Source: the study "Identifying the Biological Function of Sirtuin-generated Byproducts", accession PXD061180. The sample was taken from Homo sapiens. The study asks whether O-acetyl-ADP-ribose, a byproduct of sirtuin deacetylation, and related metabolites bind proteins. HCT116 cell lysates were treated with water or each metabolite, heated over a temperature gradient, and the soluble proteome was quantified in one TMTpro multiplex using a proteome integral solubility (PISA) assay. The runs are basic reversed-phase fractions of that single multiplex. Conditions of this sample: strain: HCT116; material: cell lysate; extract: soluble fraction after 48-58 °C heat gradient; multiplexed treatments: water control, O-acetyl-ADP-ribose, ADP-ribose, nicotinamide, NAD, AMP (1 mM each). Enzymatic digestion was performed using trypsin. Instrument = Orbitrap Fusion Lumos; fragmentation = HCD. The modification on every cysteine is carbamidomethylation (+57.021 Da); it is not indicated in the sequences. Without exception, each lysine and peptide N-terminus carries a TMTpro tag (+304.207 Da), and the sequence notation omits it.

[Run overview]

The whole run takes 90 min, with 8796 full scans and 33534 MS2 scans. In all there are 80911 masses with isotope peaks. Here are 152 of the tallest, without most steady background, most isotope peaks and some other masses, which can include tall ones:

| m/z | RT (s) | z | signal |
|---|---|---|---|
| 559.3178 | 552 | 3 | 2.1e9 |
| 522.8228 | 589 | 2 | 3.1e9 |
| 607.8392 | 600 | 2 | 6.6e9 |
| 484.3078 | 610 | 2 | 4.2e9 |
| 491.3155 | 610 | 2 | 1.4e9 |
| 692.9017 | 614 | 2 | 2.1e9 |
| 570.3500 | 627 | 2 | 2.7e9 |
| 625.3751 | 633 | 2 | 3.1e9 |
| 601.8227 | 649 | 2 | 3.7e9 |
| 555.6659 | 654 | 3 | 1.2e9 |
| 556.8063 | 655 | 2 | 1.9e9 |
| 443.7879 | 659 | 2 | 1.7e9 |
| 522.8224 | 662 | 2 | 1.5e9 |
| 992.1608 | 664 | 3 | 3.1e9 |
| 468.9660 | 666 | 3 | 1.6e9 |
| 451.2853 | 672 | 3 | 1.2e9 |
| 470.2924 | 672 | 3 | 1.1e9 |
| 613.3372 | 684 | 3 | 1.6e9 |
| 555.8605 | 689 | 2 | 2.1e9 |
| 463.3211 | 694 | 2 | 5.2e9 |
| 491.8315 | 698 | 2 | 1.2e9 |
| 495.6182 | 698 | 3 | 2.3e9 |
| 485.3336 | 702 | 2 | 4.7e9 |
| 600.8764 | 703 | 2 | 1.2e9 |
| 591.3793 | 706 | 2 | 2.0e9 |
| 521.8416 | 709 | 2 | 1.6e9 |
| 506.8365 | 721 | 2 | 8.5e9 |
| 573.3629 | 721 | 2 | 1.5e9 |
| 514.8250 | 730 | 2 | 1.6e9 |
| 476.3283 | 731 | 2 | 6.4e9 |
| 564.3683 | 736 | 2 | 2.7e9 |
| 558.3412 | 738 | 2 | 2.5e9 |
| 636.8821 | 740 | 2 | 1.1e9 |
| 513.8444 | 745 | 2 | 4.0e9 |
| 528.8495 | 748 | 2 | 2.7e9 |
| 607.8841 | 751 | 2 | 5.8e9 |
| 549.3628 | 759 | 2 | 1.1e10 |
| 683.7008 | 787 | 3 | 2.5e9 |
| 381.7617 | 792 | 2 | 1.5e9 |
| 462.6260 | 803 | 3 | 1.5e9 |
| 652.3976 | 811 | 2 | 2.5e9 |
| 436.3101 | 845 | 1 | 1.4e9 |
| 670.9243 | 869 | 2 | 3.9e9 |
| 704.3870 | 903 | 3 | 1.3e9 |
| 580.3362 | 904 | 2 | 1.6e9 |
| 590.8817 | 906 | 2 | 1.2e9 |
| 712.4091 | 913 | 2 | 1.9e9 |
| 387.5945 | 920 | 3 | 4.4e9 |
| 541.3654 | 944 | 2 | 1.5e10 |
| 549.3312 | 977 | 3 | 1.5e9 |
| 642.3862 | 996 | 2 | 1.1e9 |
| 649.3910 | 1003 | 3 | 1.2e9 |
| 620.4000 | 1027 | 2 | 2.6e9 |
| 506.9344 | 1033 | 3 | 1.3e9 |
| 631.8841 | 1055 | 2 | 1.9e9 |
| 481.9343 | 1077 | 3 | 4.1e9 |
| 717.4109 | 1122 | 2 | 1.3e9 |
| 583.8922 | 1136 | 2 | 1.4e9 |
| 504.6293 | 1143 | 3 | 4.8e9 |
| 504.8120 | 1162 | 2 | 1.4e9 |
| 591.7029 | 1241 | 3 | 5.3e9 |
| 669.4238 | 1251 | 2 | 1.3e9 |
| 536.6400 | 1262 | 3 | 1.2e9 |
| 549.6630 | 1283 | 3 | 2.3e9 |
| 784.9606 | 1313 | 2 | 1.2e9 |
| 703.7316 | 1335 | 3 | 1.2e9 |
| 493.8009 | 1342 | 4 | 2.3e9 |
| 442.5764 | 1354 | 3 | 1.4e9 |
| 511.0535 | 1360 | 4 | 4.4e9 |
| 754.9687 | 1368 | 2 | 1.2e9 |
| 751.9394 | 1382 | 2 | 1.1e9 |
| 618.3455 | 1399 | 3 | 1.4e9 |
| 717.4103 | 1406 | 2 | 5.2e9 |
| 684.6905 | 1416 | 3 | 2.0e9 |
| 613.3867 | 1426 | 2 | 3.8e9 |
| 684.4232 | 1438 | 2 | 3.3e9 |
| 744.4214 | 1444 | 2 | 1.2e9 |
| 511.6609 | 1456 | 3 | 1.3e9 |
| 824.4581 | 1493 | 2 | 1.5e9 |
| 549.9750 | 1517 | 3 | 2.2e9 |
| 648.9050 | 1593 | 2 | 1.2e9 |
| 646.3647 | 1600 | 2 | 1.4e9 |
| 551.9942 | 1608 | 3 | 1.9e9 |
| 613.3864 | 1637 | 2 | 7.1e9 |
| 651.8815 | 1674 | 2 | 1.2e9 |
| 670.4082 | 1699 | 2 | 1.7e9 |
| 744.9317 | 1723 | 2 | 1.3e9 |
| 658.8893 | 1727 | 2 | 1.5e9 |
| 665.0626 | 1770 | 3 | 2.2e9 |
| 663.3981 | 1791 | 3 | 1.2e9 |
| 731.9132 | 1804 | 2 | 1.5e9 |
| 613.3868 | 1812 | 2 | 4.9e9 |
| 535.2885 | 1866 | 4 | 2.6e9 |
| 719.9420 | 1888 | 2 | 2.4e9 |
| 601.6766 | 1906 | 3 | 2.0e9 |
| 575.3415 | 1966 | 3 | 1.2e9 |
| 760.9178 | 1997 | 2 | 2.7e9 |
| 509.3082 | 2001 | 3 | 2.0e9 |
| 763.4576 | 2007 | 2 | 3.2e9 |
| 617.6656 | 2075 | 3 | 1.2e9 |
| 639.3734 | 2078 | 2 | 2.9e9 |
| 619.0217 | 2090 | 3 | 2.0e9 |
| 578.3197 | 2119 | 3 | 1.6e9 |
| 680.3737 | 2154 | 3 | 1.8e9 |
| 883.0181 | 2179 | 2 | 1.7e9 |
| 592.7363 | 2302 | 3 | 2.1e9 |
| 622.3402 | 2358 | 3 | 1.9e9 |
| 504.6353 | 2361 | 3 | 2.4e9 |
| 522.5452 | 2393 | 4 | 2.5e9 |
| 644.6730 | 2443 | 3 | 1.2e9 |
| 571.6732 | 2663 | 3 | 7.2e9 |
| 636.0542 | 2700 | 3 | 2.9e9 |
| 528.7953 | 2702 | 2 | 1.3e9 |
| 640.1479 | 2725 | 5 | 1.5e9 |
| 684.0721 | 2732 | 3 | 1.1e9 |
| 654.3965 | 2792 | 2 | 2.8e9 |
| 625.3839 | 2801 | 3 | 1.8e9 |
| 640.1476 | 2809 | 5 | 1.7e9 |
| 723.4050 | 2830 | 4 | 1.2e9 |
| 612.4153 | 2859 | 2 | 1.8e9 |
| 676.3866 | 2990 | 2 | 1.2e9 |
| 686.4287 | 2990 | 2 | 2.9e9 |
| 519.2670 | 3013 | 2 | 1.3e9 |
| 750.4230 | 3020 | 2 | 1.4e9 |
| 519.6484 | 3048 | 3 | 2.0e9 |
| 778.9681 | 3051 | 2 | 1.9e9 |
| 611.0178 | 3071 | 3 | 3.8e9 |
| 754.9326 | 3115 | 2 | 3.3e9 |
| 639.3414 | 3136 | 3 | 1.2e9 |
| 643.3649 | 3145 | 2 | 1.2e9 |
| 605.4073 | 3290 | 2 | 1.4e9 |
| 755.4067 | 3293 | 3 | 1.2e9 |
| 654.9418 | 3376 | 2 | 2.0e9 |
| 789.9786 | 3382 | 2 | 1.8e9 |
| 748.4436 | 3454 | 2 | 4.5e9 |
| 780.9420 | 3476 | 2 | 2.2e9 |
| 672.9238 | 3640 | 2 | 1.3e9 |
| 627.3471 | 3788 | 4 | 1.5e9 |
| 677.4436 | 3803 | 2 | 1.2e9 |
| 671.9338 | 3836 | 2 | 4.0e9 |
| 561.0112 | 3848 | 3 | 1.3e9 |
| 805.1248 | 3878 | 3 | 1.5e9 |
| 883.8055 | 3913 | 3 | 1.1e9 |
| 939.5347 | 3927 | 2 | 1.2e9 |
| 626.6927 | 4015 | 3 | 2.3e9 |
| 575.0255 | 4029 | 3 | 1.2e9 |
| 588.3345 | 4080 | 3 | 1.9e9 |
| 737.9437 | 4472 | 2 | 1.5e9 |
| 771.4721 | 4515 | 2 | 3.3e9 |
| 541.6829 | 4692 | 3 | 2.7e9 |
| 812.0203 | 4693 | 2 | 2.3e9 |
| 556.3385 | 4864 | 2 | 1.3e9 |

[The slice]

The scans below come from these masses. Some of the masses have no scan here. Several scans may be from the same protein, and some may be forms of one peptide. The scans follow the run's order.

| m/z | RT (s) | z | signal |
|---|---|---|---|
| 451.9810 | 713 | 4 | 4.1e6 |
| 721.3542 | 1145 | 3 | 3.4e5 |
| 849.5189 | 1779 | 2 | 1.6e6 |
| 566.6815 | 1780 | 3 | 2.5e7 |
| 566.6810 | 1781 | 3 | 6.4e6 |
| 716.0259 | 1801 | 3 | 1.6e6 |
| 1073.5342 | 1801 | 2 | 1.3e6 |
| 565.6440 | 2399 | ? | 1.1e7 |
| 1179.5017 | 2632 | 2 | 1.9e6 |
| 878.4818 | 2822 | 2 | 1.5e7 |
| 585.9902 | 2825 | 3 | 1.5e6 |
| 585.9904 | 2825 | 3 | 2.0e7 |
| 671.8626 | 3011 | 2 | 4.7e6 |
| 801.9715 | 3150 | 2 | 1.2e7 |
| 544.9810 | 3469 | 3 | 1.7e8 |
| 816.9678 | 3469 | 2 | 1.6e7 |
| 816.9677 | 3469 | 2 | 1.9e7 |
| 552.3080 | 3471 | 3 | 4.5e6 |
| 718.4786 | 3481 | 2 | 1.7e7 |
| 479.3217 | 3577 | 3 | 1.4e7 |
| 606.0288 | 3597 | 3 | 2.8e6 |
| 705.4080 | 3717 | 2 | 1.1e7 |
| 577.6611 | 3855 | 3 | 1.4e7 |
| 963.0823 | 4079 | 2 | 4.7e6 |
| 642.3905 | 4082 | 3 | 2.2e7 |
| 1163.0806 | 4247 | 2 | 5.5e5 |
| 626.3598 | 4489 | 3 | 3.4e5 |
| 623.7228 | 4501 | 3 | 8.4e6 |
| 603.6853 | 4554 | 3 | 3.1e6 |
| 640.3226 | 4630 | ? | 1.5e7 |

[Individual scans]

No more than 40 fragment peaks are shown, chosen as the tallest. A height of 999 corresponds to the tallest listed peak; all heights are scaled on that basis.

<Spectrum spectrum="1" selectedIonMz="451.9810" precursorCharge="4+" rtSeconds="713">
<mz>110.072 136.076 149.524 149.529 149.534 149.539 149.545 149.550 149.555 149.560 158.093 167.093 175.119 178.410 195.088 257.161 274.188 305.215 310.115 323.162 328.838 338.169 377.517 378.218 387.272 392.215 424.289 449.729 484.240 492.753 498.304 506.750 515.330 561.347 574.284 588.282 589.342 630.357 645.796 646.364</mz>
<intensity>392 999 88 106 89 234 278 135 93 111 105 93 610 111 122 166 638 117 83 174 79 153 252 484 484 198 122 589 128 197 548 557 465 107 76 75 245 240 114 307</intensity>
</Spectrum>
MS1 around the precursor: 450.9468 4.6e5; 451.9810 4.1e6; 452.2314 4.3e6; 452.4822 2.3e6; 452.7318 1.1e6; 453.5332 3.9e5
Interpreted peaks: 175.12: y1; 274.19: y2; 387.27: y3; 515.33: y4; 630.36: y5; 589.34: b2; 646.36: b3; 392.22: b4(2+); 449.73: b5(2+); 506.75: b6(2+); 338.17: b6(3+); 588.28: b7(2+); 645.80: b8(2+); 158.09: y1-17; 257.16: y2-17; 498.30: y4-17; 424.29: a1; 561.35: a2; 167.09: int. HG-28; 195.09: int. HG; 310.12: int. GHD; 110.07: imm H; 136.08: imm Y; 305.22: whole tag
Leading candidate: FHGHDNYDQLVR (very high)
Source protein: Casein kinase II subunit alpha (CSNK2A1, P68400)

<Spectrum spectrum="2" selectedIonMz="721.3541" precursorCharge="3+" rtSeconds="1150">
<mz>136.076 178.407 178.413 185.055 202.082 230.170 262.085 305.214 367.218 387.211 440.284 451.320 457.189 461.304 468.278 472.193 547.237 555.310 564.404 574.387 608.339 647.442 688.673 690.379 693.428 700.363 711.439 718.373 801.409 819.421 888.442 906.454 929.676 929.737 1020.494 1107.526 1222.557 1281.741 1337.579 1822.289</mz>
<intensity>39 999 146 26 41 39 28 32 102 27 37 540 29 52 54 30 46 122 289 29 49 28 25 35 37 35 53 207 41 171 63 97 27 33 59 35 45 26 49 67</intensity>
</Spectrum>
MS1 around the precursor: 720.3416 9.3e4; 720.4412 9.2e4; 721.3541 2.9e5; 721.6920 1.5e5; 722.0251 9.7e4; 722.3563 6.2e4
Interpreted peaks: 451.32: y1; 564.40: y2; 711.44: y3; 468.28: b1; 555.31: b2; 718.37: b3; 819.42: b4; 906.45: b5; 1020.49: b6; 1107.53: b7; 1222.56: b8; 1337.58: b9; 647.44: y3-64; 693.43: y3-18; 700.36: b3-18; 801.41: b4-18; 888.44: b5-18; 440.28: a1; 690.38: a3; 202.08: int. SN; 262.09: int. NM(ox); 136.08: imm Y; 305.21: whole tag
Leading candidate: YSYTSNSDDNM(ox)LK (very high)
Source protein: BTB/POZ domain-containing adapter for CUL3-mediated RhoA degradation protein 3 (KCTD10, Q9H3F6)

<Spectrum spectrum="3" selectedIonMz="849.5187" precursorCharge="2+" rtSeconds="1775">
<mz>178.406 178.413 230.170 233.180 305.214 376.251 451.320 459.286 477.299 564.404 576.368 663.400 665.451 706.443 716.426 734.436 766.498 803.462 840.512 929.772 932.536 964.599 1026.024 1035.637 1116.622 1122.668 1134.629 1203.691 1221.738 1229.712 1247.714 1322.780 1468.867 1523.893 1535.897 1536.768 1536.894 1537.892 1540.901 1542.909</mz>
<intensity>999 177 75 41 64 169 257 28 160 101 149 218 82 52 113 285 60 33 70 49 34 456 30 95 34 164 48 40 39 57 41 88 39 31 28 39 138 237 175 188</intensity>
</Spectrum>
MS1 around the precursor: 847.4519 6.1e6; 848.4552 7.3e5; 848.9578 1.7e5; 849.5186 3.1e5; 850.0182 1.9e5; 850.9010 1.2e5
Interpreted peaks: 451.32: y1; 564.40: y2; 665.45: y3; 766.50: y4; 964.60: y6; 1035.64: y7; 1122.67: y8; 1221.74: y9; 1322.78: y10; 376.25: b1; 477.30: b2; 576.37: b3; 663.40: b4; 734.44: b5; 932.54: b7; 1134.63: b9; 1247.71: b10; 459.29: b2-18; 716.43: b5-18; 1116.62: b9-18; 1229.71: b10-18; 706.44: a5; 840.51: precursor-18(2+); 305.21: whole tag
Leading candidate: ATVSAPTTTLK (very high)
Source protein: AP-4 complex subunit epsilon-1 (AP4E1, Q9UPM8)

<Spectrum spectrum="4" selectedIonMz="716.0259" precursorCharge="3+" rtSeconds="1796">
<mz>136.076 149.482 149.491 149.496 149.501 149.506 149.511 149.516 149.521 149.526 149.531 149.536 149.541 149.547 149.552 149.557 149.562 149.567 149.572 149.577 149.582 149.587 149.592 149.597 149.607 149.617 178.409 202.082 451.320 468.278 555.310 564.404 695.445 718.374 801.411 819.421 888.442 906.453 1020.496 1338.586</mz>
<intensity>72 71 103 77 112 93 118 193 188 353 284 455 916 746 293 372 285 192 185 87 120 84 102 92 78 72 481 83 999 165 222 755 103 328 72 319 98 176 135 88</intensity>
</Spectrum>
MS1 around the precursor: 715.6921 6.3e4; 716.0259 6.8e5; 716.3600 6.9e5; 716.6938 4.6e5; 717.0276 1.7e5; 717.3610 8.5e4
Compared with scan 2, the neutral mass is about 15.98 Da lighter. Recurring here: scan 2's b1, b2, b3, b4, b5, b6, y1 and y2. Moved by the same mass: scan 2's y3 to 695.45.
Interpreted peaks: 451.32: y1; 564.40: y2; 695.45: y3; 468.28: b1; 555.31: b2; 718.37: b3; 819.42: b4; 906.45: b5; 1020.50: b6; 801.41: b4-18; 888.44: b5-18; 136.08: imm Y
Leading candidate: YSYTSNSDDNMLK (very high)
Source protein: BTB/POZ domain-containing adapter for CUL3-mediated RhoA degradation protein 3 (KCTD10, Q9H3F6)

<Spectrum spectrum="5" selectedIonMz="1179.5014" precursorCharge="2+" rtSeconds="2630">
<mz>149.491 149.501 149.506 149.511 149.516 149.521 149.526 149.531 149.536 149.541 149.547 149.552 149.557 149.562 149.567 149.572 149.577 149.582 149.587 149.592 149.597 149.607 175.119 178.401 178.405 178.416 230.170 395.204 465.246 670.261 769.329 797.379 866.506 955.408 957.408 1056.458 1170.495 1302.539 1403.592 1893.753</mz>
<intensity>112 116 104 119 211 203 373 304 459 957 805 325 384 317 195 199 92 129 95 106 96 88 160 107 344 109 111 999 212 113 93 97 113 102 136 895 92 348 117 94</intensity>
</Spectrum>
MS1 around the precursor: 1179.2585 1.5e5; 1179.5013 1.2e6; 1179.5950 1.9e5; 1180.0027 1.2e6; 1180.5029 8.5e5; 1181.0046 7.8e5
Interpreted peaks: 175.12: y1; 395.20: y3; 670.26: y5; 769.33: y6; 955.41: y7; 1893.75: y16; 465.25: b1; 797.38: b5; 957.41: b6; 1302.54: b9; 1403.59: b10; 1170.50: precursor-18(2+)
Leading candidate: CSSGTCVMDTWVCDGYR (very high)
Source protein: Sortilin-related receptor (SORL1, Q92673)

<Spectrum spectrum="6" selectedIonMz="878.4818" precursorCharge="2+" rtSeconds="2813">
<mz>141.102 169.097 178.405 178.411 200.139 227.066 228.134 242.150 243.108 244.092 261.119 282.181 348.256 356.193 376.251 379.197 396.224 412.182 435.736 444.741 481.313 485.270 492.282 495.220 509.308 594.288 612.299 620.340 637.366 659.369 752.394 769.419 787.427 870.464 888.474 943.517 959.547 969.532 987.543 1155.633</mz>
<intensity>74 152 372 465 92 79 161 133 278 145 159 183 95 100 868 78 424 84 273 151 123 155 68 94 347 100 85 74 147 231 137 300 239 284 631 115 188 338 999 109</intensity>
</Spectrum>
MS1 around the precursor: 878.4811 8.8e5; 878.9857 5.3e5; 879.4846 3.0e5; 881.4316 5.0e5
Interpreted peaks: 261.12: y2; 769.42: y7; 969.53: y9; 376.25: b1; 659.37: b4; 787.43: b5; 888.47: b6; 987.54: b7; 1155.63: b9; 243.11: y2-18; 244.09: y2-17; 356.19: y3-18; 752.39: y7-17; 870.46: b6-18; 348.26: a1; 959.55: a7; 141.10: int. PA-28; 169.10: int. PA; 200.14: int. LN-28; 228.13: int. LN; 242.15: int. LQ; 282.18: int. PAL; 396.22: int. PALN; 412.18: int. PGEQ; 509.31: int. PALNL; 612.30: int. PGEQTV; 637.37: int. PALNLQ
Leading candidate: APGEQTVPALNLQN (very high)
Source protein: FACT complex subunit SPT16 (SUPT16H, Q9Y5B9)

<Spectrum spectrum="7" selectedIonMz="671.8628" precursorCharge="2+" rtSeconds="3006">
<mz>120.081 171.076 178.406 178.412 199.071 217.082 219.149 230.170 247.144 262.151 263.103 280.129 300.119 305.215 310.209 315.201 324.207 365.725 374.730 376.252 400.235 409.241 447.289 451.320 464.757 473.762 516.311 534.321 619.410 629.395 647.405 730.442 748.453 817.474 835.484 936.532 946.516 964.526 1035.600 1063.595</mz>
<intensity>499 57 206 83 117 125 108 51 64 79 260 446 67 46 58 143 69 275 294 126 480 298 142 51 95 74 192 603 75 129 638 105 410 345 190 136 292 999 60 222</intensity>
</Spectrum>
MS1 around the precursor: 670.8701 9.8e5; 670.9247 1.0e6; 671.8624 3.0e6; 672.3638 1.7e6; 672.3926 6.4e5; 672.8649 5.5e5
Interpreted peaks: 280.13: y2; 376.25: b1; 447.29: b2; 534.32: b3; 647.41: b4; 748.45: b5; 835.48: b6; 964.53: b7; 1063.60: b8; 263.10: y2-17; 516.31: b3-18; 629.40: b4-18; 730.44: b5-18; 817.47: b6-18; 946.52: b7-18; 619.41: a4; 936.53: a7; 1035.60: a8; 199.07: int. SE-18; 217.08: int. SE; 219.15: int. VF-28; 247.14: int. VF; 120.08: imm F; 305.22: whole tag
Leading candidate: AASITSEVFN (very high)
Source protein: FACT complex subunit SPT16 (SUPT16H, Q9Y5B9)

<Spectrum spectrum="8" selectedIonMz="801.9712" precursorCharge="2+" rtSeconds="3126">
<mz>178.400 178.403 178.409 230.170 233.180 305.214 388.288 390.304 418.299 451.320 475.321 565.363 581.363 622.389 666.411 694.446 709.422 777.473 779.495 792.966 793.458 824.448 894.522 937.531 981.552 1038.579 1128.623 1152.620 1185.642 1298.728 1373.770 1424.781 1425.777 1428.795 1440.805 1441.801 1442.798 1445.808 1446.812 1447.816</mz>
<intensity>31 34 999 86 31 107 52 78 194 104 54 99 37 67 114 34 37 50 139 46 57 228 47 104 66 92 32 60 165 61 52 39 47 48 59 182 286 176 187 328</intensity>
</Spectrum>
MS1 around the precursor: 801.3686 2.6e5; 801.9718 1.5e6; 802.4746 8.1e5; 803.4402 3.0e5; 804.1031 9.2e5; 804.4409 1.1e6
Interpreted peaks: 451.32: y1; 565.36: y2; 666.41: y3; 779.50: y4; 894.52: y5; 981.55: y6; 1128.62: y7; 1185.64: y8; 418.30: b1; 475.32: b2; 622.39: b3; 709.42: b4; 824.45: b5; 937.53: b6; 1038.58: b7; 1152.62: b8; 390.30: a1; 792.97: precursor-18(2+); 793.46: precursor-17(2+); 305.21: whole tag
Leading candidate: LGFSDLTNK (very high)
Source protein: FACT complex subunit SPT16 (SUPT16H, Q9Y5B9)

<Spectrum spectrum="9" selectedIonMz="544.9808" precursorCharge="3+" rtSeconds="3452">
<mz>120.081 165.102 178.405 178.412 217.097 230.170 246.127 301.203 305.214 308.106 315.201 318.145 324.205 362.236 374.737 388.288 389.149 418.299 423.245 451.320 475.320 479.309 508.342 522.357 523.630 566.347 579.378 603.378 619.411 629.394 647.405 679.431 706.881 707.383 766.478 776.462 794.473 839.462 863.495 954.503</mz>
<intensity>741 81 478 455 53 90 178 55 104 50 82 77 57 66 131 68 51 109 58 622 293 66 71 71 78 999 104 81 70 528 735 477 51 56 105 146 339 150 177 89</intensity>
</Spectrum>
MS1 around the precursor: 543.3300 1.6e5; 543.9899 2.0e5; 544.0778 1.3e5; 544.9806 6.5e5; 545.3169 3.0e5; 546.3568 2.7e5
Interpreted peaks: 451.32: y1; 566.35: y2; 679.43: y3; 839.46: y4; 362.24: b1; 475.32: b2; 647.41: b4; 794.47: b5; 954.50: b6; 629.39: b4-18; 776.46: b5-18; 619.41: a4; 766.48: a5; 308.11: int. FC; 389.15: int. CLD; 120.08: imm F; 305.21: whole tag
Leading candidate: GLATFCLDK (very high)
Source protein: Membrane-associated progesterone receptor component 2 (PGRMC2, O15173) (or a close relative)

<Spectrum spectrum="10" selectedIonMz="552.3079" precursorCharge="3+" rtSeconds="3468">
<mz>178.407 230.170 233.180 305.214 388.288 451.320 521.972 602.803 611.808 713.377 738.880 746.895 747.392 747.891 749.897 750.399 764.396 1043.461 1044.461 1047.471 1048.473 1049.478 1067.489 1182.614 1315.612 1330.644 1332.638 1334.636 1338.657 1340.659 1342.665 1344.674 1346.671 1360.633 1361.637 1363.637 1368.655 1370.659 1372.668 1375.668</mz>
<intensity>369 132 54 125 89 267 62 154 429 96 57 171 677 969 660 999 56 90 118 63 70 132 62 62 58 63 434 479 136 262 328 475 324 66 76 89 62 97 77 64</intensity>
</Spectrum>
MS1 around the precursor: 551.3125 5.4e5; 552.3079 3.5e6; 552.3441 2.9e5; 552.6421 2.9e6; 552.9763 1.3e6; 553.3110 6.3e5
Interpreted peaks: 451.32: y1; 305.21: whole tag
Leading candidate: MGPGATAGGAEK (very low); GLATFCLDK, carrying a sodium ion in place of a proton (+21.982 Da) at an undetermined site (very low)
Source protein: Ras-related protein Rab-1A (RAB1A, P62820), if the peptide is right

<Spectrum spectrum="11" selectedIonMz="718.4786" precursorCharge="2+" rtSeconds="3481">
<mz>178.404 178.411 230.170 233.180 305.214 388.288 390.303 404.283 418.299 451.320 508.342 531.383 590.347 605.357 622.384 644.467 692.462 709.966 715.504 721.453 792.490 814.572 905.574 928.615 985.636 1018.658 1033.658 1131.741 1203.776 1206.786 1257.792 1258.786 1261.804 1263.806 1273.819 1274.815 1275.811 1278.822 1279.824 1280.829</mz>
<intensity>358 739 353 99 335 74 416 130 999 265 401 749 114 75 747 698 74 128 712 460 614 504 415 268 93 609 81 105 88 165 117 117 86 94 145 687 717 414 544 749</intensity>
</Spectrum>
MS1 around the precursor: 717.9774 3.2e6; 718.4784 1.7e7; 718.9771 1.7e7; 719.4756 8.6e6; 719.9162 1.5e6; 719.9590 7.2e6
Interpreted peaks: 451.32: y1; 508.34: y2; 622.38: y3; 721.45: y4; 792.49: y5; 905.57: y6; 1018.66: y7; 418.30: b1; 531.38: b2; 644.47: b3; 715.50: b4; 814.57: b5; 928.62: b6; 985.64: b7; 605.36: y3-17; 390.30: a1; 709.97: precursor-17(2+); 305.21: whole tag
Leading candidate: ILLAVNGK (very high)
Source protein: Membrane-associated progesterone receptor component 2 (PGRMC2, O15173)

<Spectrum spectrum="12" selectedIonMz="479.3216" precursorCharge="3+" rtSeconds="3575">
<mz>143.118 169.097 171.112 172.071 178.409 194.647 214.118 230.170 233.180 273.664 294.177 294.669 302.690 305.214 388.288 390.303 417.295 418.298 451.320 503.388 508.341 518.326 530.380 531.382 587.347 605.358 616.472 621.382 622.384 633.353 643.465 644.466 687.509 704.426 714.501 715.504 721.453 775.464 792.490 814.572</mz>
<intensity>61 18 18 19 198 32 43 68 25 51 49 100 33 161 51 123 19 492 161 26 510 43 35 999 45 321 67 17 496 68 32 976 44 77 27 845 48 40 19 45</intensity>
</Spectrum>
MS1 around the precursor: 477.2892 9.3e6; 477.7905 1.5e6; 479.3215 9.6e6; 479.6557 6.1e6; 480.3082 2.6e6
Same neutral mass as scan 11, at another charge, but 2 min later. Shared peaks include scan 11's b3, b4, b5, y1, y2, y3, y4 and y5.
Interpreted peaks: 451.32: y1; 508.34: y2; 622.38: y3; 721.45: y4; 792.49: y5; 418.30: b1; 531.38: b2; 644.47: b3; 715.50: b4; 814.57: b5; 605.36: y3-17; 704.43: y4-17; 775.46: y5-17; 390.30: a1; 503.39: a2; 616.47: a3; 687.51: a4; 143.12: int. AV-28; 171.11: int. AV; 172.07: int. NG; 214.12: int. VN; 305.21: whole tag
Leading candidate: ILLAVNGK (very high)
Source protein: Membrane-associated progesterone receptor component 2 (PGRMC2, O15173)

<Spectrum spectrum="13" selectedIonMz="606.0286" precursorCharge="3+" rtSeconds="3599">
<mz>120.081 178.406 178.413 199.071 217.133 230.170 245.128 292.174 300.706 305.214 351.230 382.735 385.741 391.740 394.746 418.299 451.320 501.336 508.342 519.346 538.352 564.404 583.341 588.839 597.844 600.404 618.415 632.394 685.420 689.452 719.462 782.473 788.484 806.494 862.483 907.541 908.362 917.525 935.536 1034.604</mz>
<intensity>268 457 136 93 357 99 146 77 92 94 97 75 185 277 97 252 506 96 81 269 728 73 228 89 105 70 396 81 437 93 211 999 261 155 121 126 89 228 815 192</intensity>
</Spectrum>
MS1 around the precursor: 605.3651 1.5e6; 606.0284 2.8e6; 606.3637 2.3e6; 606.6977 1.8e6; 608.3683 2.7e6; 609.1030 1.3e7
Interpreted peaks: 451.32: y1; 538.35: y2; 685.42: y3; 782.47: y4; 391.74: y4(2+); 418.30: b1; 519.35: b2; 618.42: b3; 719.46: b4; 806.49: b5; 935.54: b6; 1034.60: b7; 382.74: y4-18(2+); 501.34: b2-18; 600.40: b3-18; 788.48: b5-18; 917.53: b6-18; 907.54: a6; 217.13: int. PF-28; 245.13: int. PF; 120.08: imm F; 305.21: whole tag
Leading candidate: ITVTSEVPFSK (very high)
Source protein: Large ribosomal subunit protein eL22 (RPL22, P35268)

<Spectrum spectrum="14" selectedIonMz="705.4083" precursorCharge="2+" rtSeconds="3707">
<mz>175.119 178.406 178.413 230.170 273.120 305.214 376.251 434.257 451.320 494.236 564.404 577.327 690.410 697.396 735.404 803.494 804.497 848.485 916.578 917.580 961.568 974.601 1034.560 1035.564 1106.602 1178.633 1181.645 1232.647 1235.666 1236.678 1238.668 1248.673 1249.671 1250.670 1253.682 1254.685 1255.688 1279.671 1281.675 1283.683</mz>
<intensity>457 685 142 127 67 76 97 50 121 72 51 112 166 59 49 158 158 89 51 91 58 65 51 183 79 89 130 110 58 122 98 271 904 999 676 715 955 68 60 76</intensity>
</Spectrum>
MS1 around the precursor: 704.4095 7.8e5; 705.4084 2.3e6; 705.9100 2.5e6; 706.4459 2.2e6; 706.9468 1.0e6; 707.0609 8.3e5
Interpreted peaks: 175.12: y1; 494.24: y4; 1034.56: y9; 376.25: b1; 577.33: b3; 690.41: b4; 803.49: b5; 916.58: b6; 273.12: y2-17; 305.21: whole tag; 804.50: b5 iso1
Leading candidate: ASNLLLGFDR (high)
Source protein: Sortilin-related receptor (SORL1, Q92673)

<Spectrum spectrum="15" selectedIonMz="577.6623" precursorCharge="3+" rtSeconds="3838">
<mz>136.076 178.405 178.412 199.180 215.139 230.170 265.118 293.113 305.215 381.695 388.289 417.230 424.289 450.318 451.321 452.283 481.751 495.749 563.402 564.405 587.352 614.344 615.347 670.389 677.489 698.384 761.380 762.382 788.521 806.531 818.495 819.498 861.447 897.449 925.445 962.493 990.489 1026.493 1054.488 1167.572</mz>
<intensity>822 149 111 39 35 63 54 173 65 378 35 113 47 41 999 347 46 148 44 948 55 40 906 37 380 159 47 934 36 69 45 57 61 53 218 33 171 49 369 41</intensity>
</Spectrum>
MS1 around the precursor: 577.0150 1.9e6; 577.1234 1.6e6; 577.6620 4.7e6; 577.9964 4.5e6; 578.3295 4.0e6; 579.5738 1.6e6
Interpreted peaks: 451.32: y1; 564.41: y2; 677.49: y3; 806.53: y4; 452.28: b1; 615.35: b2; 762.38: b3; 925.45: b4; 1054.49: b5; 1167.57: b6; 788.52: y4-18; 698.38: b3-64; 861.45: b4-64; 990.49: b5-64; 424.29: a1; 587.35: a2; 897.45: a4; 1026.49: a5; 265.12: int. YE-28; 293.11: int. YE; 136.08: imm Y; 305.22: whole tag
Leading candidate: FYM(ox)YEILK (low); FYM(ox)YELLK (low)
Source protein: Casein kinase II subunit alpha (CSNK2A1, P68400) (or a close relative)

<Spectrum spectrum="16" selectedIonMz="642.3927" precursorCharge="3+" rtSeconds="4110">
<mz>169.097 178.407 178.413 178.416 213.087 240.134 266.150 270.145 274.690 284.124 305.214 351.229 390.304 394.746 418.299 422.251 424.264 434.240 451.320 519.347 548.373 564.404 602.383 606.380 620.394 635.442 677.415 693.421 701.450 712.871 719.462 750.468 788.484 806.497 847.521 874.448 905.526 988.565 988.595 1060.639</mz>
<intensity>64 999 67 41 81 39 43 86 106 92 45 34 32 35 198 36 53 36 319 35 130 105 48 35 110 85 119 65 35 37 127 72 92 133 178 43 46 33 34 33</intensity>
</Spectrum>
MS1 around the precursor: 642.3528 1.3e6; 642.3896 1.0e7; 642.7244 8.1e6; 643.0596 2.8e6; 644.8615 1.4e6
Interpreted peaks: 451.32: y1; 564.40: y2; 635.44: y3; 750.47: y4; 847.52: y5; 424.26: y5(2+); 418.30: b1; 519.35: b2; 620.39: b3; 719.46: b4; 806.50: b5; 988.57: y7-17; 602.38: b3-18; 701.45: b4-18; 788.48: b5-18; 988.60: b7-18; 390.30: a1; 169.10: int. AP; 213.09: int. PD; 284.12: int. APD; 305.21: whole tag
Leading candidate: ITTVSLSAPDALK picked at isotope +1 (very high)
Source protein: Sortilin-related receptor (SORL1, Q92673)

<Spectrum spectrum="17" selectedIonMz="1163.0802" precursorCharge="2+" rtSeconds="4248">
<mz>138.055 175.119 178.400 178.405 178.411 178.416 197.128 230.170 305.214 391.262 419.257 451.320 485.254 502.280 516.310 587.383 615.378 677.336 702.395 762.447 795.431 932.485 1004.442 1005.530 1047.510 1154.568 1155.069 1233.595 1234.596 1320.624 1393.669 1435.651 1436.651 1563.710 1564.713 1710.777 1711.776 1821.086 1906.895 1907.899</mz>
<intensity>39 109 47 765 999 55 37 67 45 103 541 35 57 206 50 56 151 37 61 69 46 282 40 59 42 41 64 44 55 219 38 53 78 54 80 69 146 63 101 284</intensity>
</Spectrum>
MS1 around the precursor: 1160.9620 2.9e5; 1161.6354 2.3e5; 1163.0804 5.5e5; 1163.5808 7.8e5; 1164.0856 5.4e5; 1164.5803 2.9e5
Interpreted peaks: 175.12: y1; 502.28: y4; 702.40: y6; 932.49: y8; 1047.51: y9; 1233.60: y10; 1320.62: y11; 1435.65: y12; 1563.71: y13; 1710.78: y14; 1906.90: y16; 419.26: b1; 516.31: b2; 615.38: b3; 762.45: b4; 1005.53: b6; 1393.67: b9; 485.25: y4-17; 391.26: a1; 587.38: a3; 1154.57: precursor-17(2+); 197.13: int. PV; 305.21: whole tag; 1155.07: precursor-17(2+) iso1; 1234.60: y10 iso1; 1436.65: y12 iso1; 1564.71: y13 iso1
Leading candidate: NPVFQDSWDTETVPVMR (very high)
Source protein: Isoform 2 of Protein VCF1 (VCF1, Q969W3-2)

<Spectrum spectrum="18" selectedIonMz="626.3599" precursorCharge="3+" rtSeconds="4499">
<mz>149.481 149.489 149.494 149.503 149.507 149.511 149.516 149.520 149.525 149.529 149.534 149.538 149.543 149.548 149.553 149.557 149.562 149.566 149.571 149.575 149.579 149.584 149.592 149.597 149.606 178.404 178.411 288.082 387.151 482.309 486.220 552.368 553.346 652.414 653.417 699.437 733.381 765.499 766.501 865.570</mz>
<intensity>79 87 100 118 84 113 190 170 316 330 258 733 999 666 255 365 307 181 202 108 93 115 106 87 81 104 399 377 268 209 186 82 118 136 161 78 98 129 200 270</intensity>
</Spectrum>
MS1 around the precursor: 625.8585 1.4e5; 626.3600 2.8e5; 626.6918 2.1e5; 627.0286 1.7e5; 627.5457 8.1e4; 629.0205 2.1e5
Interpreted peaks: none
Leading candidate: none found

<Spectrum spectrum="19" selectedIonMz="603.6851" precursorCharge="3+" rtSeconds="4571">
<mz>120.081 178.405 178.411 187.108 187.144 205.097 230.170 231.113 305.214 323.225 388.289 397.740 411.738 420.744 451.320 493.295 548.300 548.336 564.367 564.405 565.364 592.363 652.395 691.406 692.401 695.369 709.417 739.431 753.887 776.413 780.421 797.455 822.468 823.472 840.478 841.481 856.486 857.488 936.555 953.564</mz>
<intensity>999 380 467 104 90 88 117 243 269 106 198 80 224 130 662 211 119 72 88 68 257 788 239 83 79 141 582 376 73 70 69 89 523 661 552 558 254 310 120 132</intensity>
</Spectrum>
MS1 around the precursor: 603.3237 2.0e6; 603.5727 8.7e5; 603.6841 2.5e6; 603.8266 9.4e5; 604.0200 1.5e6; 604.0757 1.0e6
Interpreted peaks: 451.32: y1; 565.36: y2; 652.40: y3; 709.42: y4; 856.49: y5; 493.30: b2; 592.36: b3; 739.43: b4; 840.48: b5; 953.56: b6; 548.34: y2-17; 691.41: y4-18; 822.47: b5-18; 564.37: a3; 205.10: int. FG; 120.08: imm F; 305.21: whole tag; 841.48: b5 iso1
Leading candidate: STVFTIFGSNK (very high)
Source protein: Sortilin-related receptor (SORL1, Q92673)

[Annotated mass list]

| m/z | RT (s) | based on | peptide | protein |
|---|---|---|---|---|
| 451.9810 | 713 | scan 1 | FHGHDNYDQLVR | CSNK2A1 |
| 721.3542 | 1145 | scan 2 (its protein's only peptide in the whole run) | YSYTSNSDDNM(ox)LK | KCTD10 (rests on one peptide) |
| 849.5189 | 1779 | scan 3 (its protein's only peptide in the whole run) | ATVSAPTTTLK | AP4E1 (rests on one peptide) |
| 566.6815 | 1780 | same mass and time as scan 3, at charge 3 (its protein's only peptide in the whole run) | ATVSAPTTTLK | AP4E1 (rests on one peptide) |
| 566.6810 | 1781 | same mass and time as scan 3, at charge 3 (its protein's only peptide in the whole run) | ATVSAPTTTLK | AP4E1 (rests on one peptide) |
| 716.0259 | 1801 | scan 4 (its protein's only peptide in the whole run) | YSYTSNSDDNMLK | KCTD10 (rests on one peptide) |
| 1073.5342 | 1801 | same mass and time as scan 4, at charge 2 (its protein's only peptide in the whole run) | YSYTSNSDDNMLK | KCTD10 (rests on one peptide) |
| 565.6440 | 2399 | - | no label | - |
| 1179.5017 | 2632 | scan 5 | CSSGTCVMDTWVCDGYR | SORL1 |
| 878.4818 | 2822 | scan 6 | APGEQTVPALNLQN | SUPT16H |
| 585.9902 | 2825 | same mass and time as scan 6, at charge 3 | APGEQTVPALNLQN | SUPT16H |
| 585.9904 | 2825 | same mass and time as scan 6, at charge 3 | APGEQTVPALNLQN | SUPT16H |
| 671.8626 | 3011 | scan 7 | AASITSEVFN | SUPT16H |
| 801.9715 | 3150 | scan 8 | LGFSDLTNK | SUPT16H |
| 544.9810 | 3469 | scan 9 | GLATFCLDK | PGRMC2 (or a close relative) |
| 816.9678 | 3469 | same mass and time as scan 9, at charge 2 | GLATFCLDK | PGRMC2 (or a close relative) |
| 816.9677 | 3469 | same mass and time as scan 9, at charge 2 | GLATFCLDK | PGRMC2 (or a close relative) |
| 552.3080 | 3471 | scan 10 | MGPGATAGGAEK (only a guess) | RAB1A, if the peptide is right |
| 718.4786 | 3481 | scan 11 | ILLAVNGK | PGRMC2 |
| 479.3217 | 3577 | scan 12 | ILLAVNGK | PGRMC2 |
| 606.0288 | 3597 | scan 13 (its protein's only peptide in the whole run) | ITVTSEVPFSK | RPL22 (rests on one peptide) |
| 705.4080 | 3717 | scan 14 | ASNLLLGFDR | SORL1 |
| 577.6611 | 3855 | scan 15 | FYM(ox)YEILK (I or L uncertain) | CSNK2A1 (or a close relative) |
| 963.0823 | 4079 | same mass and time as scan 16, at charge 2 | ITTVSLSAPDALK picked at isotope +1 | SORL1 |
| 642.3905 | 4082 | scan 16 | ITTVSLSAPDALK picked at isotope +1 | SORL1 |
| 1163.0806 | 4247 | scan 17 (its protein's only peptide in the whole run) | NPVFQDSWDTETVPVMR | VCF1 (rests on one peptide) |
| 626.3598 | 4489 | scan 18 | no label | - |
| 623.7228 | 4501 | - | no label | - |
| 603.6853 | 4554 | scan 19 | STVFTIFGSNK | SORL1 |
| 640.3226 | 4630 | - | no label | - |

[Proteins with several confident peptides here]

- Scans 1 and 15: 2 peptides of Casein kinase II subunit alpha (CSNK2A1, P68400). These scans cover residues 135-142 and 233-244 of its 391 residues. 1 of the peptides could also come from a close relative.
- Scans 5, 14, 16 and 19: 4 peptides of Sortilin-related receptor (SORL1, Q92673). These scans cover residues 215-224, 594-604, 1426-1442 and 2019-2031 of its 2214 residues.
- Scans 6, 7 and 8: 3 peptides of FACT complex subunit SPT16 (SUPT16H, Q9Y5B9). These scans cover residues 186-195, 381-389 and 607-620 of its 1047 residues.
- Scans 9, 11 and 12: 2 peptides of Membrane-associated progesterone receptor component 2 (PGRMC2, O15173). These scans cover residues 119-126 and 154-162 of its 223 residues. 1 of the peptides could also come from a close relative.